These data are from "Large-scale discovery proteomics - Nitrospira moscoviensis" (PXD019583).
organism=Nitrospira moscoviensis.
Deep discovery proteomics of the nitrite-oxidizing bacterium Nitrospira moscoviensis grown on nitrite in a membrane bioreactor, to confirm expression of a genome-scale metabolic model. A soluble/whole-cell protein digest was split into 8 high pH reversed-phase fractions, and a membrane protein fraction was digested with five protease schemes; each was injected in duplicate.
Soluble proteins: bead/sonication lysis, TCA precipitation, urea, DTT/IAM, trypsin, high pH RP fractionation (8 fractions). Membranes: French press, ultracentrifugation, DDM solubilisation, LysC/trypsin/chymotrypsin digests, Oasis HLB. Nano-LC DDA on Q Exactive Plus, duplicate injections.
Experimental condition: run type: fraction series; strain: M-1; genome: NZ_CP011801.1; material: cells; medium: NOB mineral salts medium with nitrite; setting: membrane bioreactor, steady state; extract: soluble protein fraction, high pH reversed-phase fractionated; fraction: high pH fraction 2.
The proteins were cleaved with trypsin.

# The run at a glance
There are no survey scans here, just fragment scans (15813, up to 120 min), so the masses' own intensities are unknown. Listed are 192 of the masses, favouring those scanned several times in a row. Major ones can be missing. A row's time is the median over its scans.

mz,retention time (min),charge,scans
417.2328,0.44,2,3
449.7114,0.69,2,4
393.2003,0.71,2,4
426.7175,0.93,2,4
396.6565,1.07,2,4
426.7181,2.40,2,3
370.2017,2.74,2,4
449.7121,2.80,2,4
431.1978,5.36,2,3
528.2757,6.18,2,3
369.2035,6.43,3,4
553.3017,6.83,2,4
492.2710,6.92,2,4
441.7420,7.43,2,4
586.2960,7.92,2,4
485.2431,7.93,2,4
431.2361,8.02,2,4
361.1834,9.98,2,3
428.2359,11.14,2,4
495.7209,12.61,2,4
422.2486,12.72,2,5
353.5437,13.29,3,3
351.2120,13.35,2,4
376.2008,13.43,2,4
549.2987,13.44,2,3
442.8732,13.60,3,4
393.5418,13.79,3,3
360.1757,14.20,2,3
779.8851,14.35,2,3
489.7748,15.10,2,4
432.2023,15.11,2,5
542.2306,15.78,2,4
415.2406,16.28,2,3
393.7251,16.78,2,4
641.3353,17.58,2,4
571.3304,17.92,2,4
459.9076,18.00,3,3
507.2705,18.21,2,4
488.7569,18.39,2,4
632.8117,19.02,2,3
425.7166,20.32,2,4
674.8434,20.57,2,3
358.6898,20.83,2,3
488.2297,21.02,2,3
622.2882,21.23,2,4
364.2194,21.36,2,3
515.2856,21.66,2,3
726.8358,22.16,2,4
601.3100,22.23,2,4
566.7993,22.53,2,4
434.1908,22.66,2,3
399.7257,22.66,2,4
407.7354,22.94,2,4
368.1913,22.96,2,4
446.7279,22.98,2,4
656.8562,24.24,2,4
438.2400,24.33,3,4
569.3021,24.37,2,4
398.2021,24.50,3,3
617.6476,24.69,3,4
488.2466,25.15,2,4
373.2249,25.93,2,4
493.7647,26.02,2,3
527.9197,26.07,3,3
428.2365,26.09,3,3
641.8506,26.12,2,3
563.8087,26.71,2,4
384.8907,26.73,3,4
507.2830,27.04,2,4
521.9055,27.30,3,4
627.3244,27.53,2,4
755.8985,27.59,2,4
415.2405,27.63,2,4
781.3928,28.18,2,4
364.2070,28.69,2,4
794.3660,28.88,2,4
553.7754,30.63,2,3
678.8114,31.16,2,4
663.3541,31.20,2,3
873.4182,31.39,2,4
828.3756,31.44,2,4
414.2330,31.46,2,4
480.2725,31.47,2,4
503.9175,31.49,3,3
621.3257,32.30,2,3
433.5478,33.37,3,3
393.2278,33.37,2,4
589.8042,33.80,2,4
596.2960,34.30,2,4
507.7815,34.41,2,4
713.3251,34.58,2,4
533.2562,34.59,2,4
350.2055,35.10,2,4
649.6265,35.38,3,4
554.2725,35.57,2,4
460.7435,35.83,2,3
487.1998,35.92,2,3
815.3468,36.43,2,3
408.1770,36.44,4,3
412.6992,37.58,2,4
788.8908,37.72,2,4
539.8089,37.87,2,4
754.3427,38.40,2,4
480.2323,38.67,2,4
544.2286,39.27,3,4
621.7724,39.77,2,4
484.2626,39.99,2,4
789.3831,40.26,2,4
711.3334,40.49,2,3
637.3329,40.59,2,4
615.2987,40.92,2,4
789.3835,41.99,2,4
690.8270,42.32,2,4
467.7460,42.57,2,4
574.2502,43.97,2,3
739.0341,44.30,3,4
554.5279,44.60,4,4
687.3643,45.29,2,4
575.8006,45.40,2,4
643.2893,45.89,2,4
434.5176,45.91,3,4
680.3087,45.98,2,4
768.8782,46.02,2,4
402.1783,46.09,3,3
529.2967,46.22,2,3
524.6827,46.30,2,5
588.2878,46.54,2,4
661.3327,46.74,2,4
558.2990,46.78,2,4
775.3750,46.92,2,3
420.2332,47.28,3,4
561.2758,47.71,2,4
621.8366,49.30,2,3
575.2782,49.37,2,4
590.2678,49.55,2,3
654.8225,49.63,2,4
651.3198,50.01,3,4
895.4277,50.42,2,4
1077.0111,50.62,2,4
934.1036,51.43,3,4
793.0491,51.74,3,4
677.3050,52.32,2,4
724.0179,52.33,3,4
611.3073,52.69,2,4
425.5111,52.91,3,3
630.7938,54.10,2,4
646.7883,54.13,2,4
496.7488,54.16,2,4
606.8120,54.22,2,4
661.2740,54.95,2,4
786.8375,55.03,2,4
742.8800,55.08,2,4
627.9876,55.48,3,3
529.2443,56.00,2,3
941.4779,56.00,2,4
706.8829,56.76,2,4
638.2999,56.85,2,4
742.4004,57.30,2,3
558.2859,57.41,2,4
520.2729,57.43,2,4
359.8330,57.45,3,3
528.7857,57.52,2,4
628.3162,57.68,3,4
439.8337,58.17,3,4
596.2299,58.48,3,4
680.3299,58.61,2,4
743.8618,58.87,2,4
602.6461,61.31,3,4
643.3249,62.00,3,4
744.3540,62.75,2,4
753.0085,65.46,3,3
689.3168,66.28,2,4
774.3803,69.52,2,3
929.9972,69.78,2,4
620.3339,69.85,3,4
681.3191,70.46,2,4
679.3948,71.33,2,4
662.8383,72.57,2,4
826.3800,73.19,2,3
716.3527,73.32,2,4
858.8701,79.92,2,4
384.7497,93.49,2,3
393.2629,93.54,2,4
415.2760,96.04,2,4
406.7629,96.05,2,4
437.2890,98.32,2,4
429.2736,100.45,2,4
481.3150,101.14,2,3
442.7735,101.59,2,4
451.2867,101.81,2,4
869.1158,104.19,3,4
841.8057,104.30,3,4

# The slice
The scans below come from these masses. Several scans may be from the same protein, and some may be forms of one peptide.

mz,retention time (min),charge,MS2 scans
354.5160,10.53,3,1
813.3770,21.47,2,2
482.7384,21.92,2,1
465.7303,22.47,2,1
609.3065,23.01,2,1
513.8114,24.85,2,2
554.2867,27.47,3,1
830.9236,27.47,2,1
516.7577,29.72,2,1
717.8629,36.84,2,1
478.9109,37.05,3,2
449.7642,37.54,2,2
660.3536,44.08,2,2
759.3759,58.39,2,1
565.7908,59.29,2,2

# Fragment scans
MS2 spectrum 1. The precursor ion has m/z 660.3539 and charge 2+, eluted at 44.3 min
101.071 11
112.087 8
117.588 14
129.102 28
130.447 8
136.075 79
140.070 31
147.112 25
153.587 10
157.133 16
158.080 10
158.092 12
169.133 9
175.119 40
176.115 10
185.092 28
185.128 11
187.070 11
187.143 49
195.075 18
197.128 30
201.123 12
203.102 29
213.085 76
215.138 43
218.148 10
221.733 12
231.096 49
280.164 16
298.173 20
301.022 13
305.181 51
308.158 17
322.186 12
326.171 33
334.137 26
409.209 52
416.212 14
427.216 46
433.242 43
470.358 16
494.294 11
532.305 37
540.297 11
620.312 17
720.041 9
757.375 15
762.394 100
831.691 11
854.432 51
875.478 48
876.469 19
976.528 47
Peaks accounted for: {"y1 +K": 147.112, "y2 +A": 218.148, "y3 +S": 305.181, "y4 +Q": 433.242, "y5 +V": 532.305, "y7 +TE": 762.394, "y8 +L": 875.478, "y9 +T": 976.528, "b2 +ET": 231.096, "y1-H2O": 129.102, "y2-NH3": 201.123, "y4-NH3": 416.212, "b2-H2O": 213.085, "b3-H2O": 326.171, "b4-H2O": 427.216, "b5-H2O": 540.297, "a2": 203.102, "int TL-CO": 187.143, "int TL-H2O": 197.128, "int TL": 215.138, "imm Q": 101.071}
Proposed peptide: ETLTLTEVQSAK
ID confidence: very high, 99%
Other possibilities: none close
From: Vitamin B12-dependent ribonucleotide reductase (nrdJ, A0A0K2GCN6)

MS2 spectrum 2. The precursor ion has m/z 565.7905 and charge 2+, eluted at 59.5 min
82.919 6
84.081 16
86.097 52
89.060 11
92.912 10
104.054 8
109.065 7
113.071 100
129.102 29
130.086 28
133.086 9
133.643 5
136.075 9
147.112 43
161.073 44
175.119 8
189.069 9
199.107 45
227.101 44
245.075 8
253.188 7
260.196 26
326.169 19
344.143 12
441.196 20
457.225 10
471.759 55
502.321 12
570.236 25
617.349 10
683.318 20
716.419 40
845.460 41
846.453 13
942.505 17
Peaks accounted for: {"y1 +K": 147.112, "y2 +I": 260.196, "y4 +EI": 502.321, "y5 +D": 617.349, "y6 +V": 716.419, "y7 +E": 845.460, "y8 +P": 942.505, "y8++": 471.759, "b2 +GM": 189.069, "y1-H2O": 129.102, "y1-NH3": 130.086, "a2": 161.073, "int PE-CO": 199.107, "int PE": 227.101, "int DE": 245.075, "int PEV": 326.169, "int EVD": 344.143, "int PEVD": 441.196, "int VDEI": 457.225, "int PEVDE": 570.236, "int PEVDEI": 683.318, "imm K-NH3": 84.081, "imm L/I": 86.097, "imm M": 104.054}
Proposed peptide: GMPEVDEIIK
ID confidence: very high, 99%
Other possibilities: none close
From: NAD-dependent epimerase/dehydratase (NITMOv2_3409, A0A0K2GFS2)

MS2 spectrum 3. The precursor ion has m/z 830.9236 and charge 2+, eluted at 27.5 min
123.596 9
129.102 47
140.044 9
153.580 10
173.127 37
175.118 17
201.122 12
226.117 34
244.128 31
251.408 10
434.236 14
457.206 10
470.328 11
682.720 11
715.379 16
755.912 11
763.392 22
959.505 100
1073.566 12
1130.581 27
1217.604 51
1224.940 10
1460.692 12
Peaks accounted for: {"y1 +R": 175.118, "y4 +TTG": 434.236, "y7 +TVE": 763.392, "y9 +PV": 959.505, "y10 +N": 1073.566, "y11 +G": 1130.581, "y12 +S": 1217.604, "b2 +SI": 201.122, "a2": 173.127, "int DK": 244.128}
Proposed peptide: SIDKSGNPVTVETTGR
ID confidence: very high, 99%
Other possibilities: none close
From: Chorismate synthase (aroC, A0A0K2GA01)

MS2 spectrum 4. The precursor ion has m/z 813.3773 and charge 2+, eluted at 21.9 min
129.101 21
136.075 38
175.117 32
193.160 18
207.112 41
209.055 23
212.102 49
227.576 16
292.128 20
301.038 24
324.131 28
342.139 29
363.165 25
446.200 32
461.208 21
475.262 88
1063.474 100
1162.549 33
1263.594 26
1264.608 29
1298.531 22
Peaks accounted for: {"y1 +R": 175.117, "y4 +NSV": 475.262, "y10": 1063.474, "y11 +V": 1162.549, "y12 +T": 1263.594, "b3 +AYQ": 363.165, "b4-H2O": 446.200, "a2": 207.112, "int YQ": 292.128, "imm Y": 136.075, "y12 13C": 1264.608}
Proposed peptide: AYQTVSGQNSN[+0.9840]NSVR
ID confidence: moderate, 80%
Other possibilities: AYQTVSGQN[+0.9840]SNNSVR - very low, 5%; other - very low, 15%
Localization is not certain.
From: Vitamin B12-dependent ribonucleotide reductase (nrdJ, A0A0K2GCN6)

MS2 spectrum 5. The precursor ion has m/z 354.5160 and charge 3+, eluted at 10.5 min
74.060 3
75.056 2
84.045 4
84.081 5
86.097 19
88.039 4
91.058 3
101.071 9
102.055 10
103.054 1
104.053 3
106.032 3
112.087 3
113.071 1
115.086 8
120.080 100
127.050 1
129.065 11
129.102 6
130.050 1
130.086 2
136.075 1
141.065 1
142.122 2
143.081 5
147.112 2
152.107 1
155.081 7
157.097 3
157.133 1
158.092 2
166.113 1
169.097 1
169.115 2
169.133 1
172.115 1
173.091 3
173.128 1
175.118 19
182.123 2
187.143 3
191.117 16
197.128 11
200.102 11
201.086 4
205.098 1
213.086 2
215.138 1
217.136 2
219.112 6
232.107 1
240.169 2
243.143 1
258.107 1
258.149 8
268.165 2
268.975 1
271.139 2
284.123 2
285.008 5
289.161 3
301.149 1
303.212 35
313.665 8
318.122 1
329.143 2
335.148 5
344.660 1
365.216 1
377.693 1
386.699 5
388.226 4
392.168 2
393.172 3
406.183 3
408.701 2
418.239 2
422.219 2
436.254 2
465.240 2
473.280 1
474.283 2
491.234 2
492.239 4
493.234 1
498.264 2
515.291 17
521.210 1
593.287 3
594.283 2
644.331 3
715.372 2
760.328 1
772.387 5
Peaks accounted for: {"y1 +R": 175.118, "y2 +K": 303.212, "y3 +D": 418.239, "y4 +P": 515.291, "y4++": 258.149, "y5 +E": 644.331, "y6 +A": 715.372, "y7 +G": 772.387, "y7++": 386.699, "y8++ +A": 422.219, "b2 +FA": 219.112, "y1-NH3": 158.092, "y4-NH3": 498.264, "y5-H2O++": 313.665, "y7-H2O++": 377.693, "a2": 191.117, "int AG-CO": 101.071, "int AA-CO": 115.086, "int AG": 129.065, "int AA": 143.081, "int AE-CO": 173.091, "int AAG": 200.102, "int AE": 201.086, "int PD": 213.086, "int GAE": 258.107, "int AAGA": 271.139, "int AGAE": 329.143, "imm E-H2O": 84.045, "imm K-NH3": 84.081, "imm D": 88.039, "imm E": 102.055, "imm R-NH3": 112.087, "imm F": 120.080}
Proposed peptide: FAAGAEPDKR
ID confidence: very high, 99%
Other possibilities: none close
From: NAD-dependent epimerase/dehydratase (NITMOv2_3409, A0A0K2GFS2)

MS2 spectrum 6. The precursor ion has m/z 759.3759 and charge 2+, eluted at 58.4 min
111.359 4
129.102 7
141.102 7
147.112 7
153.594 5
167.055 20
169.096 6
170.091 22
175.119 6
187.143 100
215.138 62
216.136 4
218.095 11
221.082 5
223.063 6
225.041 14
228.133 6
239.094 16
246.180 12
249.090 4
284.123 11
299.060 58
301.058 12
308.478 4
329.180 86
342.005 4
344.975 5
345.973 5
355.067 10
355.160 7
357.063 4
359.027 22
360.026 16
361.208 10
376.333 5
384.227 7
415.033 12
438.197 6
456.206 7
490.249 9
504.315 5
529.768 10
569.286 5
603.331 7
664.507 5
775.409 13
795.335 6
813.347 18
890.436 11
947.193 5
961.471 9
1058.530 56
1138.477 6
Peaks accounted for: {"y1 +K": 147.112, "y2 +V": 246.180, "y3 +D": 361.208, "y4 +E": 490.249, "y5 +L": 603.331, "y7 +AT": 775.409, "y8 +D": 890.436, "y9 +A": 961.471, "y10 +P": 1058.530, "y10++": 529.768, "b2 +TI": 215.138, "b3 +N": 329.180, "y1-H2O": 129.102, "a2": 187.143, "int PA-CO": 141.102, "int PA": 169.096, "int IN": 228.133, "int PAD": 284.123, "int PADA": 355.160, "int PADAT": 456.206, "int PADATL": 569.286}
Proposed peptide: TINMPADATLEDVK
ID confidence: very high, 99%
Other possibilities: none close
From: Vitamin B12-dependent ribonucleotide reductase (nrdJ, A0A0K2GCN6)

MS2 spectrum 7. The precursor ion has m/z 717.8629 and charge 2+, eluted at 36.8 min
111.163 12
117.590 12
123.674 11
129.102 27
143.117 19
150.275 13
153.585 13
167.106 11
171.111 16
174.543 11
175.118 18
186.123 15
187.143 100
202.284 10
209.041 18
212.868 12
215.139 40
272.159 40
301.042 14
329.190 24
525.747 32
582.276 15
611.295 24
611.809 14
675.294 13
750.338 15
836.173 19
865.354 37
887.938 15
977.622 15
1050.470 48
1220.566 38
Peaks accounted for: {"y1 +R": 175.118, "y3 +GP": 329.190, "y6 +EYE": 750.338, "y7 +D": 865.354, "y9 +GK": 1050.470, "y9++": 525.747, "y11 +GL": 1220.566, "b2 +TI": 215.139, "b3 +G": 272.159, "b11++": 582.276, "a2": 187.143, "int IG-CO": 143.117, "int IG": 171.111, "int GK": 186.123}
Proposed peptide: TIGLGKDEYEGPR
ID confidence: very high, 99%
Other possibilities: none close
From: NAD-dependent epimerase/dehydratase (NITMOv2_3409, A0A0K2GFS2)

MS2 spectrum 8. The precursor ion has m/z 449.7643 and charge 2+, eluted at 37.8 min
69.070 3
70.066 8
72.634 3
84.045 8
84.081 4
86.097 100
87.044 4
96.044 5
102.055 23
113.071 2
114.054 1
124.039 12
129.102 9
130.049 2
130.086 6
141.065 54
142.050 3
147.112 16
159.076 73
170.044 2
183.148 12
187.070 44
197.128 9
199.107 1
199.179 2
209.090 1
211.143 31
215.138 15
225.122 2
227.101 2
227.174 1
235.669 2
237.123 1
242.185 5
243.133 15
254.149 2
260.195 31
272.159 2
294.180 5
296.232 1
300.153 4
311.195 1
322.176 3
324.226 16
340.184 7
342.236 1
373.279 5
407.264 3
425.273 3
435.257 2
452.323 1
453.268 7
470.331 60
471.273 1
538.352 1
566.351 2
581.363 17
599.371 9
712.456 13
Peaks accounted for: {"y1 +K": 147.112, "y2 +L": 260.195, "y3 +L": 373.279, "y4 +P": 470.331, "y4++": 235.669, "y5 +E": 599.371, "y6 +I": 712.456, "b2 +GE": 187.070, "b3 +I": 300.153, "y1-H2O": 129.102, "y1-NH3": 130.086, "y2-H2O": 242.185, "y4-H2O": 452.323, "y5-H2O": 581.363, "a2": 159.076, "a3": 272.159, "int PL-CO": 183.148, "int EP-CO": 199.107, "int LL-CO": 199.179, "int EP-H2O": 209.090, "int PL": 211.143, "int EI-CO": 215.138, "int EI-H2O": 225.122, "int EP": 227.101, "int LL": 227.174, "int EI": 243.133, "int IEP-H2O": 322.176, "int PLL": 324.226, "int IEP": 340.184, "int IEPL": 453.268, "imm P": 70.066, "imm E-H2O": 84.045, "imm K-NH3": 84.081, "imm L/I": 86.097, "imm E": 102.055}
Proposed peptide: GEIEPLLK
ID confidence: very high, 99%
Other possibilities: none close
From: Glutaredoxin (grxD, A0A0K2GHQ0)

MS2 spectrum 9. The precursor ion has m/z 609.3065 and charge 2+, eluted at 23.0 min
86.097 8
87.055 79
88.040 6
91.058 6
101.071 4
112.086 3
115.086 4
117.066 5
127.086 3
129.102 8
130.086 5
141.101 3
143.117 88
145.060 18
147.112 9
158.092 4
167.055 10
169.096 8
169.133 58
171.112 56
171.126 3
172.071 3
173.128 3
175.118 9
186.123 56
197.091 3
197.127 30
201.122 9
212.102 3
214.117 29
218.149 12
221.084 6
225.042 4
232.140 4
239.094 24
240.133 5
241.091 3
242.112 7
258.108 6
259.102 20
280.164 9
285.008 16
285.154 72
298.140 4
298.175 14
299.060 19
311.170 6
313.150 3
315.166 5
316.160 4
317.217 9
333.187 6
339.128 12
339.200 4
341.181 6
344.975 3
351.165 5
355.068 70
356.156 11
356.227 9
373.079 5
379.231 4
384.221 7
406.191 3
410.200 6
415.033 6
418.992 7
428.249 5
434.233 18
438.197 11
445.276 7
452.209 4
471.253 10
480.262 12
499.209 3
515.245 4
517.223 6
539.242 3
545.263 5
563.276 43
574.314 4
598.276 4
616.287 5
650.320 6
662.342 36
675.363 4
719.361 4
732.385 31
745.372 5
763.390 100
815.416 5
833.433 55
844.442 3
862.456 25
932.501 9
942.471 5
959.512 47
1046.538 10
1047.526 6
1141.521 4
Relative to scan 3, the neutral mass is about 443.23 Da lighter. The peaks in common include scan 3's y1, y4, y7 and y9.
Peaks accounted for: {"y1 +R": 175.118, "y2 +G": 232.140, "y3 +T": 333.187, "y4 +T": 434.233, "y5 +E": 563.276, "y6 +V": 662.342, "y7 +T": 763.390, "y8 +V": 862.456, "y9 +P": 959.512, "y9++": 480.262, "b2 +SG": 145.060, "b3 +N": 259.102, "b4 +P": 356.156, "y1-NH3": 158.092, "y3-NH3": 316.160, "y5-H2O": 545.263, "y8-H2O": 844.442, "y9-H2O++": 471.253, "b3-H2O": 241.091, "b4-NH3": 339.128, "b5-NH3": 438.197, "b6-NH3": 539.242, "a2": 117.066, "int PVT-H2O": 280.164, "int PVT": 298.175, "int NPV": 311.170, "imm N": 87.055, "imm R-NH3": 112.086}
Proposed peptide: SGNPVTVETTGR
ID confidence: very high, 99%
Other possibilities: none close
From: Chorismate synthase (aroC, A0A0K2GA01)
Likely also present: AVNVTGTEQVAK, 2+, precursor 608.83. Ions: y1 147.112, b2 171.112, y2 218.149, b3 285.154, y3 317.217, b4 384.221, y4 445.276, y5 574.314, y6 675.363, y7 732.385, y8 833.433, y9 932.501, y10 1046.538

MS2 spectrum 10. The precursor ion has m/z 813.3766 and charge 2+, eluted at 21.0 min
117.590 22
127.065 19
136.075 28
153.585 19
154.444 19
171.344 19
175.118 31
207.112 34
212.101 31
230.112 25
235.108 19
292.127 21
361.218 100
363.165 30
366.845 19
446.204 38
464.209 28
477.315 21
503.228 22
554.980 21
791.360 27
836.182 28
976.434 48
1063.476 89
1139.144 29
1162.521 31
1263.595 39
Peaks accounted for: {"y1 +R": 175.118, "y3 +SV": 361.218, "y7": 791.360, "y9 +GQ": 976.434, "y10 +S": 1063.476, "y11 +V": 1162.521, "y12 +T": 1263.595, "b2 +AY": 235.108, "b3 +Q": 363.165, "b4 +T": 464.209, "b4-H2O": 446.204, "a2": 207.112, "int QT-H2O": 212.101, "int QT": 230.112, "int YQ": 292.127, "imm Y": 136.075}
Proposed peptide: AYQTVSGQNSNN[+0.9840]SVR
ID confidence: high, 85%
Other possibilities: AYQTVSGQN[+0.9840]SNNSVR - very low, 5%; AYQTVSGQNSN[+0.9840]NSVR - very low, 5%
Localization is not certain.
From: Vitamin B12-dependent ribonucleotide reductase (nrdJ, A0A0K2GCN6)

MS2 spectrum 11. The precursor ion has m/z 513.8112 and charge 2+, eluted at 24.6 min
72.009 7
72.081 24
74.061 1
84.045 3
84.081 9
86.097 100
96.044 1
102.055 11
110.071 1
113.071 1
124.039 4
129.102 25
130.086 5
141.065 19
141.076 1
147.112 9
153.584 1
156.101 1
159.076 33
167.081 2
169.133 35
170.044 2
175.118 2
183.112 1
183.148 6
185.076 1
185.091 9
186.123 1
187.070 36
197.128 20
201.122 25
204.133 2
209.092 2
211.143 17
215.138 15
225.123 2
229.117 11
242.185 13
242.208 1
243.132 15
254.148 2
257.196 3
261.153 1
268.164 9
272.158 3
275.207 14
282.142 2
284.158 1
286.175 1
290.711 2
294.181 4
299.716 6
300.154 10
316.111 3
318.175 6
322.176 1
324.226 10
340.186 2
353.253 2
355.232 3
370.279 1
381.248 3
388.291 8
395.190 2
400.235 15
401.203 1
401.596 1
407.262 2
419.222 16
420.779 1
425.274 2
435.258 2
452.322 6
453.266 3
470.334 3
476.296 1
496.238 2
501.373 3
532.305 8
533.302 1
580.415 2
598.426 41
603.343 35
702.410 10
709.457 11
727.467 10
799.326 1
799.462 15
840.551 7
Compared with scan 8, this peptide measures about 128.09 Da heavier. Shared peaks include scan 8's b2, b3 and y1. Shifted by that mass, divided by the ion's charge: scan 8's y2 to 388.291 (y3 here), y3 to 501.373 (y4 here), y4 to 598.426 (y5 here), y4++ to 299.716 (y5++ here), y5 to 727.467 (y6 here).
Peaks accounted for: {"y1 +K": 147.112, "y2 +K": 275.207, "y3 +L": 388.291, "y4 +L": 501.373, "y5 +P": 598.426, "y5++": 299.716, "y6 +E": 727.467, "y7 +I": 840.551, "y7++": 420.779, "b2 +GE": 187.070, "b3 +I": 300.154, "y1-H2O": 129.102, "y1-NH3": 130.086, "y2-H2O": 257.196, "y3-H2O": 370.279, "y6-H2O": 709.457, "y6-H2O++": 355.232, "y8-H2O++": 476.296, "b3-H2O": 282.142, "a2": 159.076, "a3": 272.158, "int IEP-H2O": 322.176, "int PLL": 324.226, "int IEP": 340.186, "int PLLK": 452.322, "int IEPL": 453.266, "imm E-H2O": 84.045, "imm K-NH3": 84.081, "imm L/I": 86.097, "imm E": 102.055}
Proposed peptide: GEIEPLLKK
ID confidence: very high, 99%
Other possibilities: none close
From: Glutaredoxin (grxD, A0A0K2GHQ0)
Likely also present: VEPVAITGGGK, 2+, precursor 514.29. Ions: y2 204.133, b2 229.117, y3 261.153, y4 318.175, y5 419.222, y6 532.305, y7 603.343, y8 702.410, y9 799.462

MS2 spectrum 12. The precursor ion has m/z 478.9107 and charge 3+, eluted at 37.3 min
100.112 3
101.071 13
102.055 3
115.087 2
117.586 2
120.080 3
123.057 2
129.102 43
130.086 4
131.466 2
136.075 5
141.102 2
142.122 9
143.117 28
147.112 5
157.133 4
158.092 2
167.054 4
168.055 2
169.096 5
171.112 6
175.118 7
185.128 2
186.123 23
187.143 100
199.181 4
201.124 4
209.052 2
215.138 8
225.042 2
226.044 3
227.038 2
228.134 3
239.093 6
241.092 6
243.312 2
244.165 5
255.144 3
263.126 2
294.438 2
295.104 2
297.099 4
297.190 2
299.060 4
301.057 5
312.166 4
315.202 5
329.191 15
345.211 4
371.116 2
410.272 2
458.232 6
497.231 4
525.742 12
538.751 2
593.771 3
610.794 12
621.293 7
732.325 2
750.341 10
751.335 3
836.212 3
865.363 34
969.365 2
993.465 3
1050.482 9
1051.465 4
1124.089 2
The same neutral mass as scan 7, at another charge and at about the same time. Recurring here: scan 7's b2, y1, y3, y6, y7, y9 and y9++.
Peaks accounted for: {"y1 +R": 175.118, "y3 +GP": 329.191, "y4 +E": 458.232, "y5 +Y": 621.293, "y6 +E": 750.341, "y7 +D": 865.363, "y8 +K": 993.465, "y8++": 497.231, "y9 +G": 1050.482, "y9++": 525.742, "y11++ +GL": 610.794, "b2 +TI": 215.138, "y1-NH3": 158.092, "y2-NH3": 255.144, "y3-NH3": 312.166, "y6-H2O": 732.325, "a2": 187.143, "a3": 244.165, "int IG-CO": 143.117, "int IG": 171.112, "int GK": 186.123, "int GLG": 228.134, "imm E": 102.055, "imm Y": 136.075}
Proposed peptide: TIGLGKDEYEGPR
ID confidence: very high, 99%
Other possibilities: none close
From: NAD-dependent epimerase/dehydratase (NITMOv2_3409, A0A0K2GFS2)

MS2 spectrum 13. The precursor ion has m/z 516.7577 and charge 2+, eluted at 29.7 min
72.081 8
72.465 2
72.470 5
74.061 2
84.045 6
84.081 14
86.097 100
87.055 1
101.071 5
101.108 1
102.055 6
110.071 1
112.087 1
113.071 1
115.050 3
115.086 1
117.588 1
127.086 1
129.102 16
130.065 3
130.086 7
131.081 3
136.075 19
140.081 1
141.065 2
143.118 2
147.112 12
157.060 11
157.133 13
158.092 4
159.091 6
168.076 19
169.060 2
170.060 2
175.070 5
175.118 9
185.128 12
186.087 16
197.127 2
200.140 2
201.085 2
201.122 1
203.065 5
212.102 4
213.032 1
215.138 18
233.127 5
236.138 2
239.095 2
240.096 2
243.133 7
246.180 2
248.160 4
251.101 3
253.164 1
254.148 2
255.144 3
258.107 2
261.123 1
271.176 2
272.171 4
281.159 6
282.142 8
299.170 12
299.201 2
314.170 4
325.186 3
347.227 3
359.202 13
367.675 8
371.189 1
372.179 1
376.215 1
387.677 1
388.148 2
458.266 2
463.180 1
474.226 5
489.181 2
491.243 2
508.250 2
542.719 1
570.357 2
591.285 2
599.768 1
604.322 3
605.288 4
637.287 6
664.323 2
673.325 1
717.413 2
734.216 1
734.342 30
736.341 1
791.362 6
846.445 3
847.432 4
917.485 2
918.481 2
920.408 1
Peaks accounted for: {"y1 +R": 175.118, "y2 +P": 272.171, "y3 +S": 359.202, "y4 +D": 474.226, "y5 +Y": 637.287, "y6 +P": 734.342, "y6++": 367.675, "y7 +I": 847.432, "b2 +QG": 186.087, "b3 +I": 299.170, "y2-NH3": 255.144, "b2-H2O": 168.076, "b2-NH3": 169.060, "b3-H2O": 281.159, "b3-NH3": 282.142, "a1": 101.071, "a2": 158.092, "a3": 271.176, "int DS-CO": 175.070, "int DS": 203.065, "int PY-CO": 233.127, "int PY": 261.123, "int PYDS": 463.180, "imm Q-NH3": 84.045, "imm L/I": 86.097, "imm R-NH3": 112.087, "imm Y": 136.075}
Proposed peptide: QGIPYDSPR
ID confidence: very high, 99%
Other possibilities: none close
From: Vitamin B12-dependent ribonucleotide reductase (nrdJ, A0A0K2GCN6)
Likely also present: IAEIEQVTK, 2+, precursor 515.79. Ions: y1 147.112, b2 185.128, y2 248.160, b3 314.170, y3 347.227, y6 717.413, y8 917.485

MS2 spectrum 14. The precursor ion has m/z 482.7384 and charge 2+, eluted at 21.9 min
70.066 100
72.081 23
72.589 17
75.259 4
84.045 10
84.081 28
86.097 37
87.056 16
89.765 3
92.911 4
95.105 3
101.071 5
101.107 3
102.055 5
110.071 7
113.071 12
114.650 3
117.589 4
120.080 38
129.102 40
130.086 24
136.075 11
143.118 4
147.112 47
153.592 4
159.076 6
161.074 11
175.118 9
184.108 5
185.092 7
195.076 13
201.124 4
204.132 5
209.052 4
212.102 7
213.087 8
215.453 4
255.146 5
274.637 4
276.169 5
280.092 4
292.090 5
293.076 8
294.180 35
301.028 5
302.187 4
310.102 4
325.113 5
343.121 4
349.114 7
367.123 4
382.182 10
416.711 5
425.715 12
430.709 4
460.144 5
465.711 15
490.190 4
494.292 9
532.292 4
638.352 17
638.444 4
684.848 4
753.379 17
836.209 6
Peaks accounted for: {"y1 +K": 147.112, "y2 +F": 294.180, "y4 +TV": 494.292, "y6 +GS": 638.352, "y7 +D": 753.379, "y8++ +P": 425.715, "b2 +NP": 212.102, "y1-H2O": 129.102, "y1-NH3": 130.086, "y2-H2O": 276.169, "y8-H2O++": 416.711, "b2-NH3": 195.076, "b3-NH3": 310.102, "b4-NH3": 367.123, "a1": 87.056, "a2": 184.108, "int PD-CO": 185.092, "int TV": 201.124, "int PD": 213.087, "imm P": 70.066, "imm V": 72.081, "imm K-NH3": 84.081, "imm K": 101.107, "imm F": 120.080}
Proposed peptide: NPDGSTVFK
ID confidence: very high, 99%
Other possibilities: none close
From: Vitamin B12-dependent ribonucleotide reductase (nrdJ, A0A0K2GCN6)

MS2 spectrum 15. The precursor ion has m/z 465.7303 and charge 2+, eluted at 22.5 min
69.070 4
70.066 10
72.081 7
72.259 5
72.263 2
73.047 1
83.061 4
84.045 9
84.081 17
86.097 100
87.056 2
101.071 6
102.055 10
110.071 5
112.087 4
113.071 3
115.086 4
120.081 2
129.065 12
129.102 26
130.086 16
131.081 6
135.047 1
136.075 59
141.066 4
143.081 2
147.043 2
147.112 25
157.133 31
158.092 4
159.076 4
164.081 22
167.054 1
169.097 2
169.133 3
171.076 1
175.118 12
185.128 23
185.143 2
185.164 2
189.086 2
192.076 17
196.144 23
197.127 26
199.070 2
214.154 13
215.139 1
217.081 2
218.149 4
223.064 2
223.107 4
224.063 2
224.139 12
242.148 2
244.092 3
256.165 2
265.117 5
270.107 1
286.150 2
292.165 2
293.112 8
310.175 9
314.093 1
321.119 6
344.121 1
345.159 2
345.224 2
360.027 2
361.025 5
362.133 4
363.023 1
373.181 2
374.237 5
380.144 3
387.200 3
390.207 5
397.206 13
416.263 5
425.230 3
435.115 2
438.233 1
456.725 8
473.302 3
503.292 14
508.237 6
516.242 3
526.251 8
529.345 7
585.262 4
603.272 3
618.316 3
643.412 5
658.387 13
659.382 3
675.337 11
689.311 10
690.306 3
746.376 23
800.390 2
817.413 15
Peaks accounted for: {"y1 +K": 147.112, "y2 +Y": 310.175, "y3 +S": 397.206, "y4 +E": 526.251, "y5 +Y": 689.311, "y5++": 345.159, "b2 +QI": 242.148, "y1-H2O": 129.102, "y1-NH3": 130.086, "y2-H2O": 292.165, "y4-H2O": 508.237, "b2-H2O": 224.139, "b3-H2O": 387.200, "b4-H2O": 516.242, "b5-H2O": 603.272, "a1": 101.071, "a2": 214.154, "parent-H2O++": 456.725, "int YES-H2O": 362.133, "int YES": 380.144, "imm E-H2O": 84.045, "imm K-NH3": 84.081, "imm L/I": 86.097, "imm E": 102.055, "imm Y": 136.075}
Proposed peptide: QIYESYK
ID confidence: very high, 99%
Other possibilities: none close
From: NAD-dependent epimerase/dehydratase (NITMOv2_3409, A0A0K2GFS2)
Likely also present: IAAGDLSQR, 2+, precursor 465.75. Ions: y1 175.118, b2 185.128, b3 256.165, y3 390.207, y4 503.292, y5 618.316, y6 675.337, y7 746.376, y8 817.413

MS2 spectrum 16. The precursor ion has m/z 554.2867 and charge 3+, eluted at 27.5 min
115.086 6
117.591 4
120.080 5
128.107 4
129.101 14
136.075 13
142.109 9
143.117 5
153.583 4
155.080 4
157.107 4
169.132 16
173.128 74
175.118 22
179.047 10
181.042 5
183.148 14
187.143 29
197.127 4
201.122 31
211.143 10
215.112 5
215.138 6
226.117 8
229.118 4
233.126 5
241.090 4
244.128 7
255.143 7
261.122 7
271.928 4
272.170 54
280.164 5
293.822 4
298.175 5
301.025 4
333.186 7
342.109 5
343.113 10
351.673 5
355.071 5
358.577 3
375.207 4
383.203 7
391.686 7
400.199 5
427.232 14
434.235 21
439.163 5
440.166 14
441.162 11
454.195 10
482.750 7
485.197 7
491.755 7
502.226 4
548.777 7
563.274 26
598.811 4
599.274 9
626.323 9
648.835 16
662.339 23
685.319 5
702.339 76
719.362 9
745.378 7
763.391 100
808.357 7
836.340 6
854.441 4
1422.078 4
Same neutral mass as scan 3, in a different charge state and at about the same time. Shared peaks include scan 3's b2, y1, y4 and y7.
Peaks accounted for: {"y1 +R": 175.118, "y3 +TG": 333.186, "y4 +T": 434.235, "y5 +E": 563.274, "y6 +V": 662.339, "y7 +T": 763.391, "b2 +SI": 201.122, "b7": 702.339, "b7++": 351.673, "b8++ +P": 400.199, "y1-H2O": 157.107, "y2-NH3": 215.112, "y7-H2O": 745.378, "b7-NH3": 685.319, "b8-NH3++": 391.686, "a2": 173.128, "int PV-CO": 169.132, "int PV": 197.127, "int ID": 229.118, "int DK": 244.128, "int PVT-H2O": 280.164, "int PVT": 298.175}
Proposed peptide: SIDKSGNPVTVETTGR
ID confidence: very high, 99%
Other possibilities: none close
From: Chorismate synthase (aroC, A0A0K2GA01)

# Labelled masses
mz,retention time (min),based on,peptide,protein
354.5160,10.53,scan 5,FAAGAEPDKR,NAD-dependent epimerase/dehydratase (A0A0K2GFS2)
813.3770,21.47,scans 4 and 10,AYQTVSGQNSNN[+0.9840]SVR (site uncertain),nrdJ
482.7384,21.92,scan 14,NPDGSTVFK,nrdJ
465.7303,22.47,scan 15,QIYESYK,NAD-dependent epimerase/dehydratase (A0A0K2GFS2)
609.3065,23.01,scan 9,SGNPVTVETTGR,aroC
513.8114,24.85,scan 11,GEIEPLLKK,grxD
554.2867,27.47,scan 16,SIDKSGNPVTVETTGR,aroC
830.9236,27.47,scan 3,SIDKSGNPVTVETTGR,aroC
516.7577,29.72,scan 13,QGIPYDSPR,nrdJ
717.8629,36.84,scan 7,TIGLGKDEYEGPR,NAD-dependent epimerase/dehydratase (A0A0K2GFS2)
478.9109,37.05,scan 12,TIGLGKDEYEGPR,NAD-dependent epimerase/dehydratase (A0A0K2GFS2)
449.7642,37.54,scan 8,GEIEPLLK,grxD
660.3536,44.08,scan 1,ETLTLTEVQSAK,nrdJ
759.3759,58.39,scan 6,TINMPADATLEDVK,nrdJ
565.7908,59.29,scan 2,GMPEVDEIIK,NAD-dependent epimerase/dehydratase (A0A0K2GFS2)

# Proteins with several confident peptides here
- Scans 1, 4, 6, 10, 13 and 14: 5 peptides of Vitamin B12-dependent ribonucleotide reductase (nrdJ, A0A0K2GCN6). These scans cover residues 29-37, 374-388, 544-552, 868-881 and 1129-1140 of its 1176 residues.
- Scans 2, 5, 7, 12 and 15: 4 peptides of NAD-dependent epimerase/dehydratase (NITMOv2_3409, A0A0K2GFS2). These scans cover residues 43-52, 261-270 and 298-317 of its 342 residues.
- Scans 3, 9 and 16: 2 peptides of Chorismate synthase (aroC, A0A0K2GA01). These scans cover residues 304-319 of its 386 residues.
- Scans 8 and 11: 2 peptides of Glutaredoxin (grxD, A0A0K2GHQ0). These scans cover residues 95-103 of its 107 residues.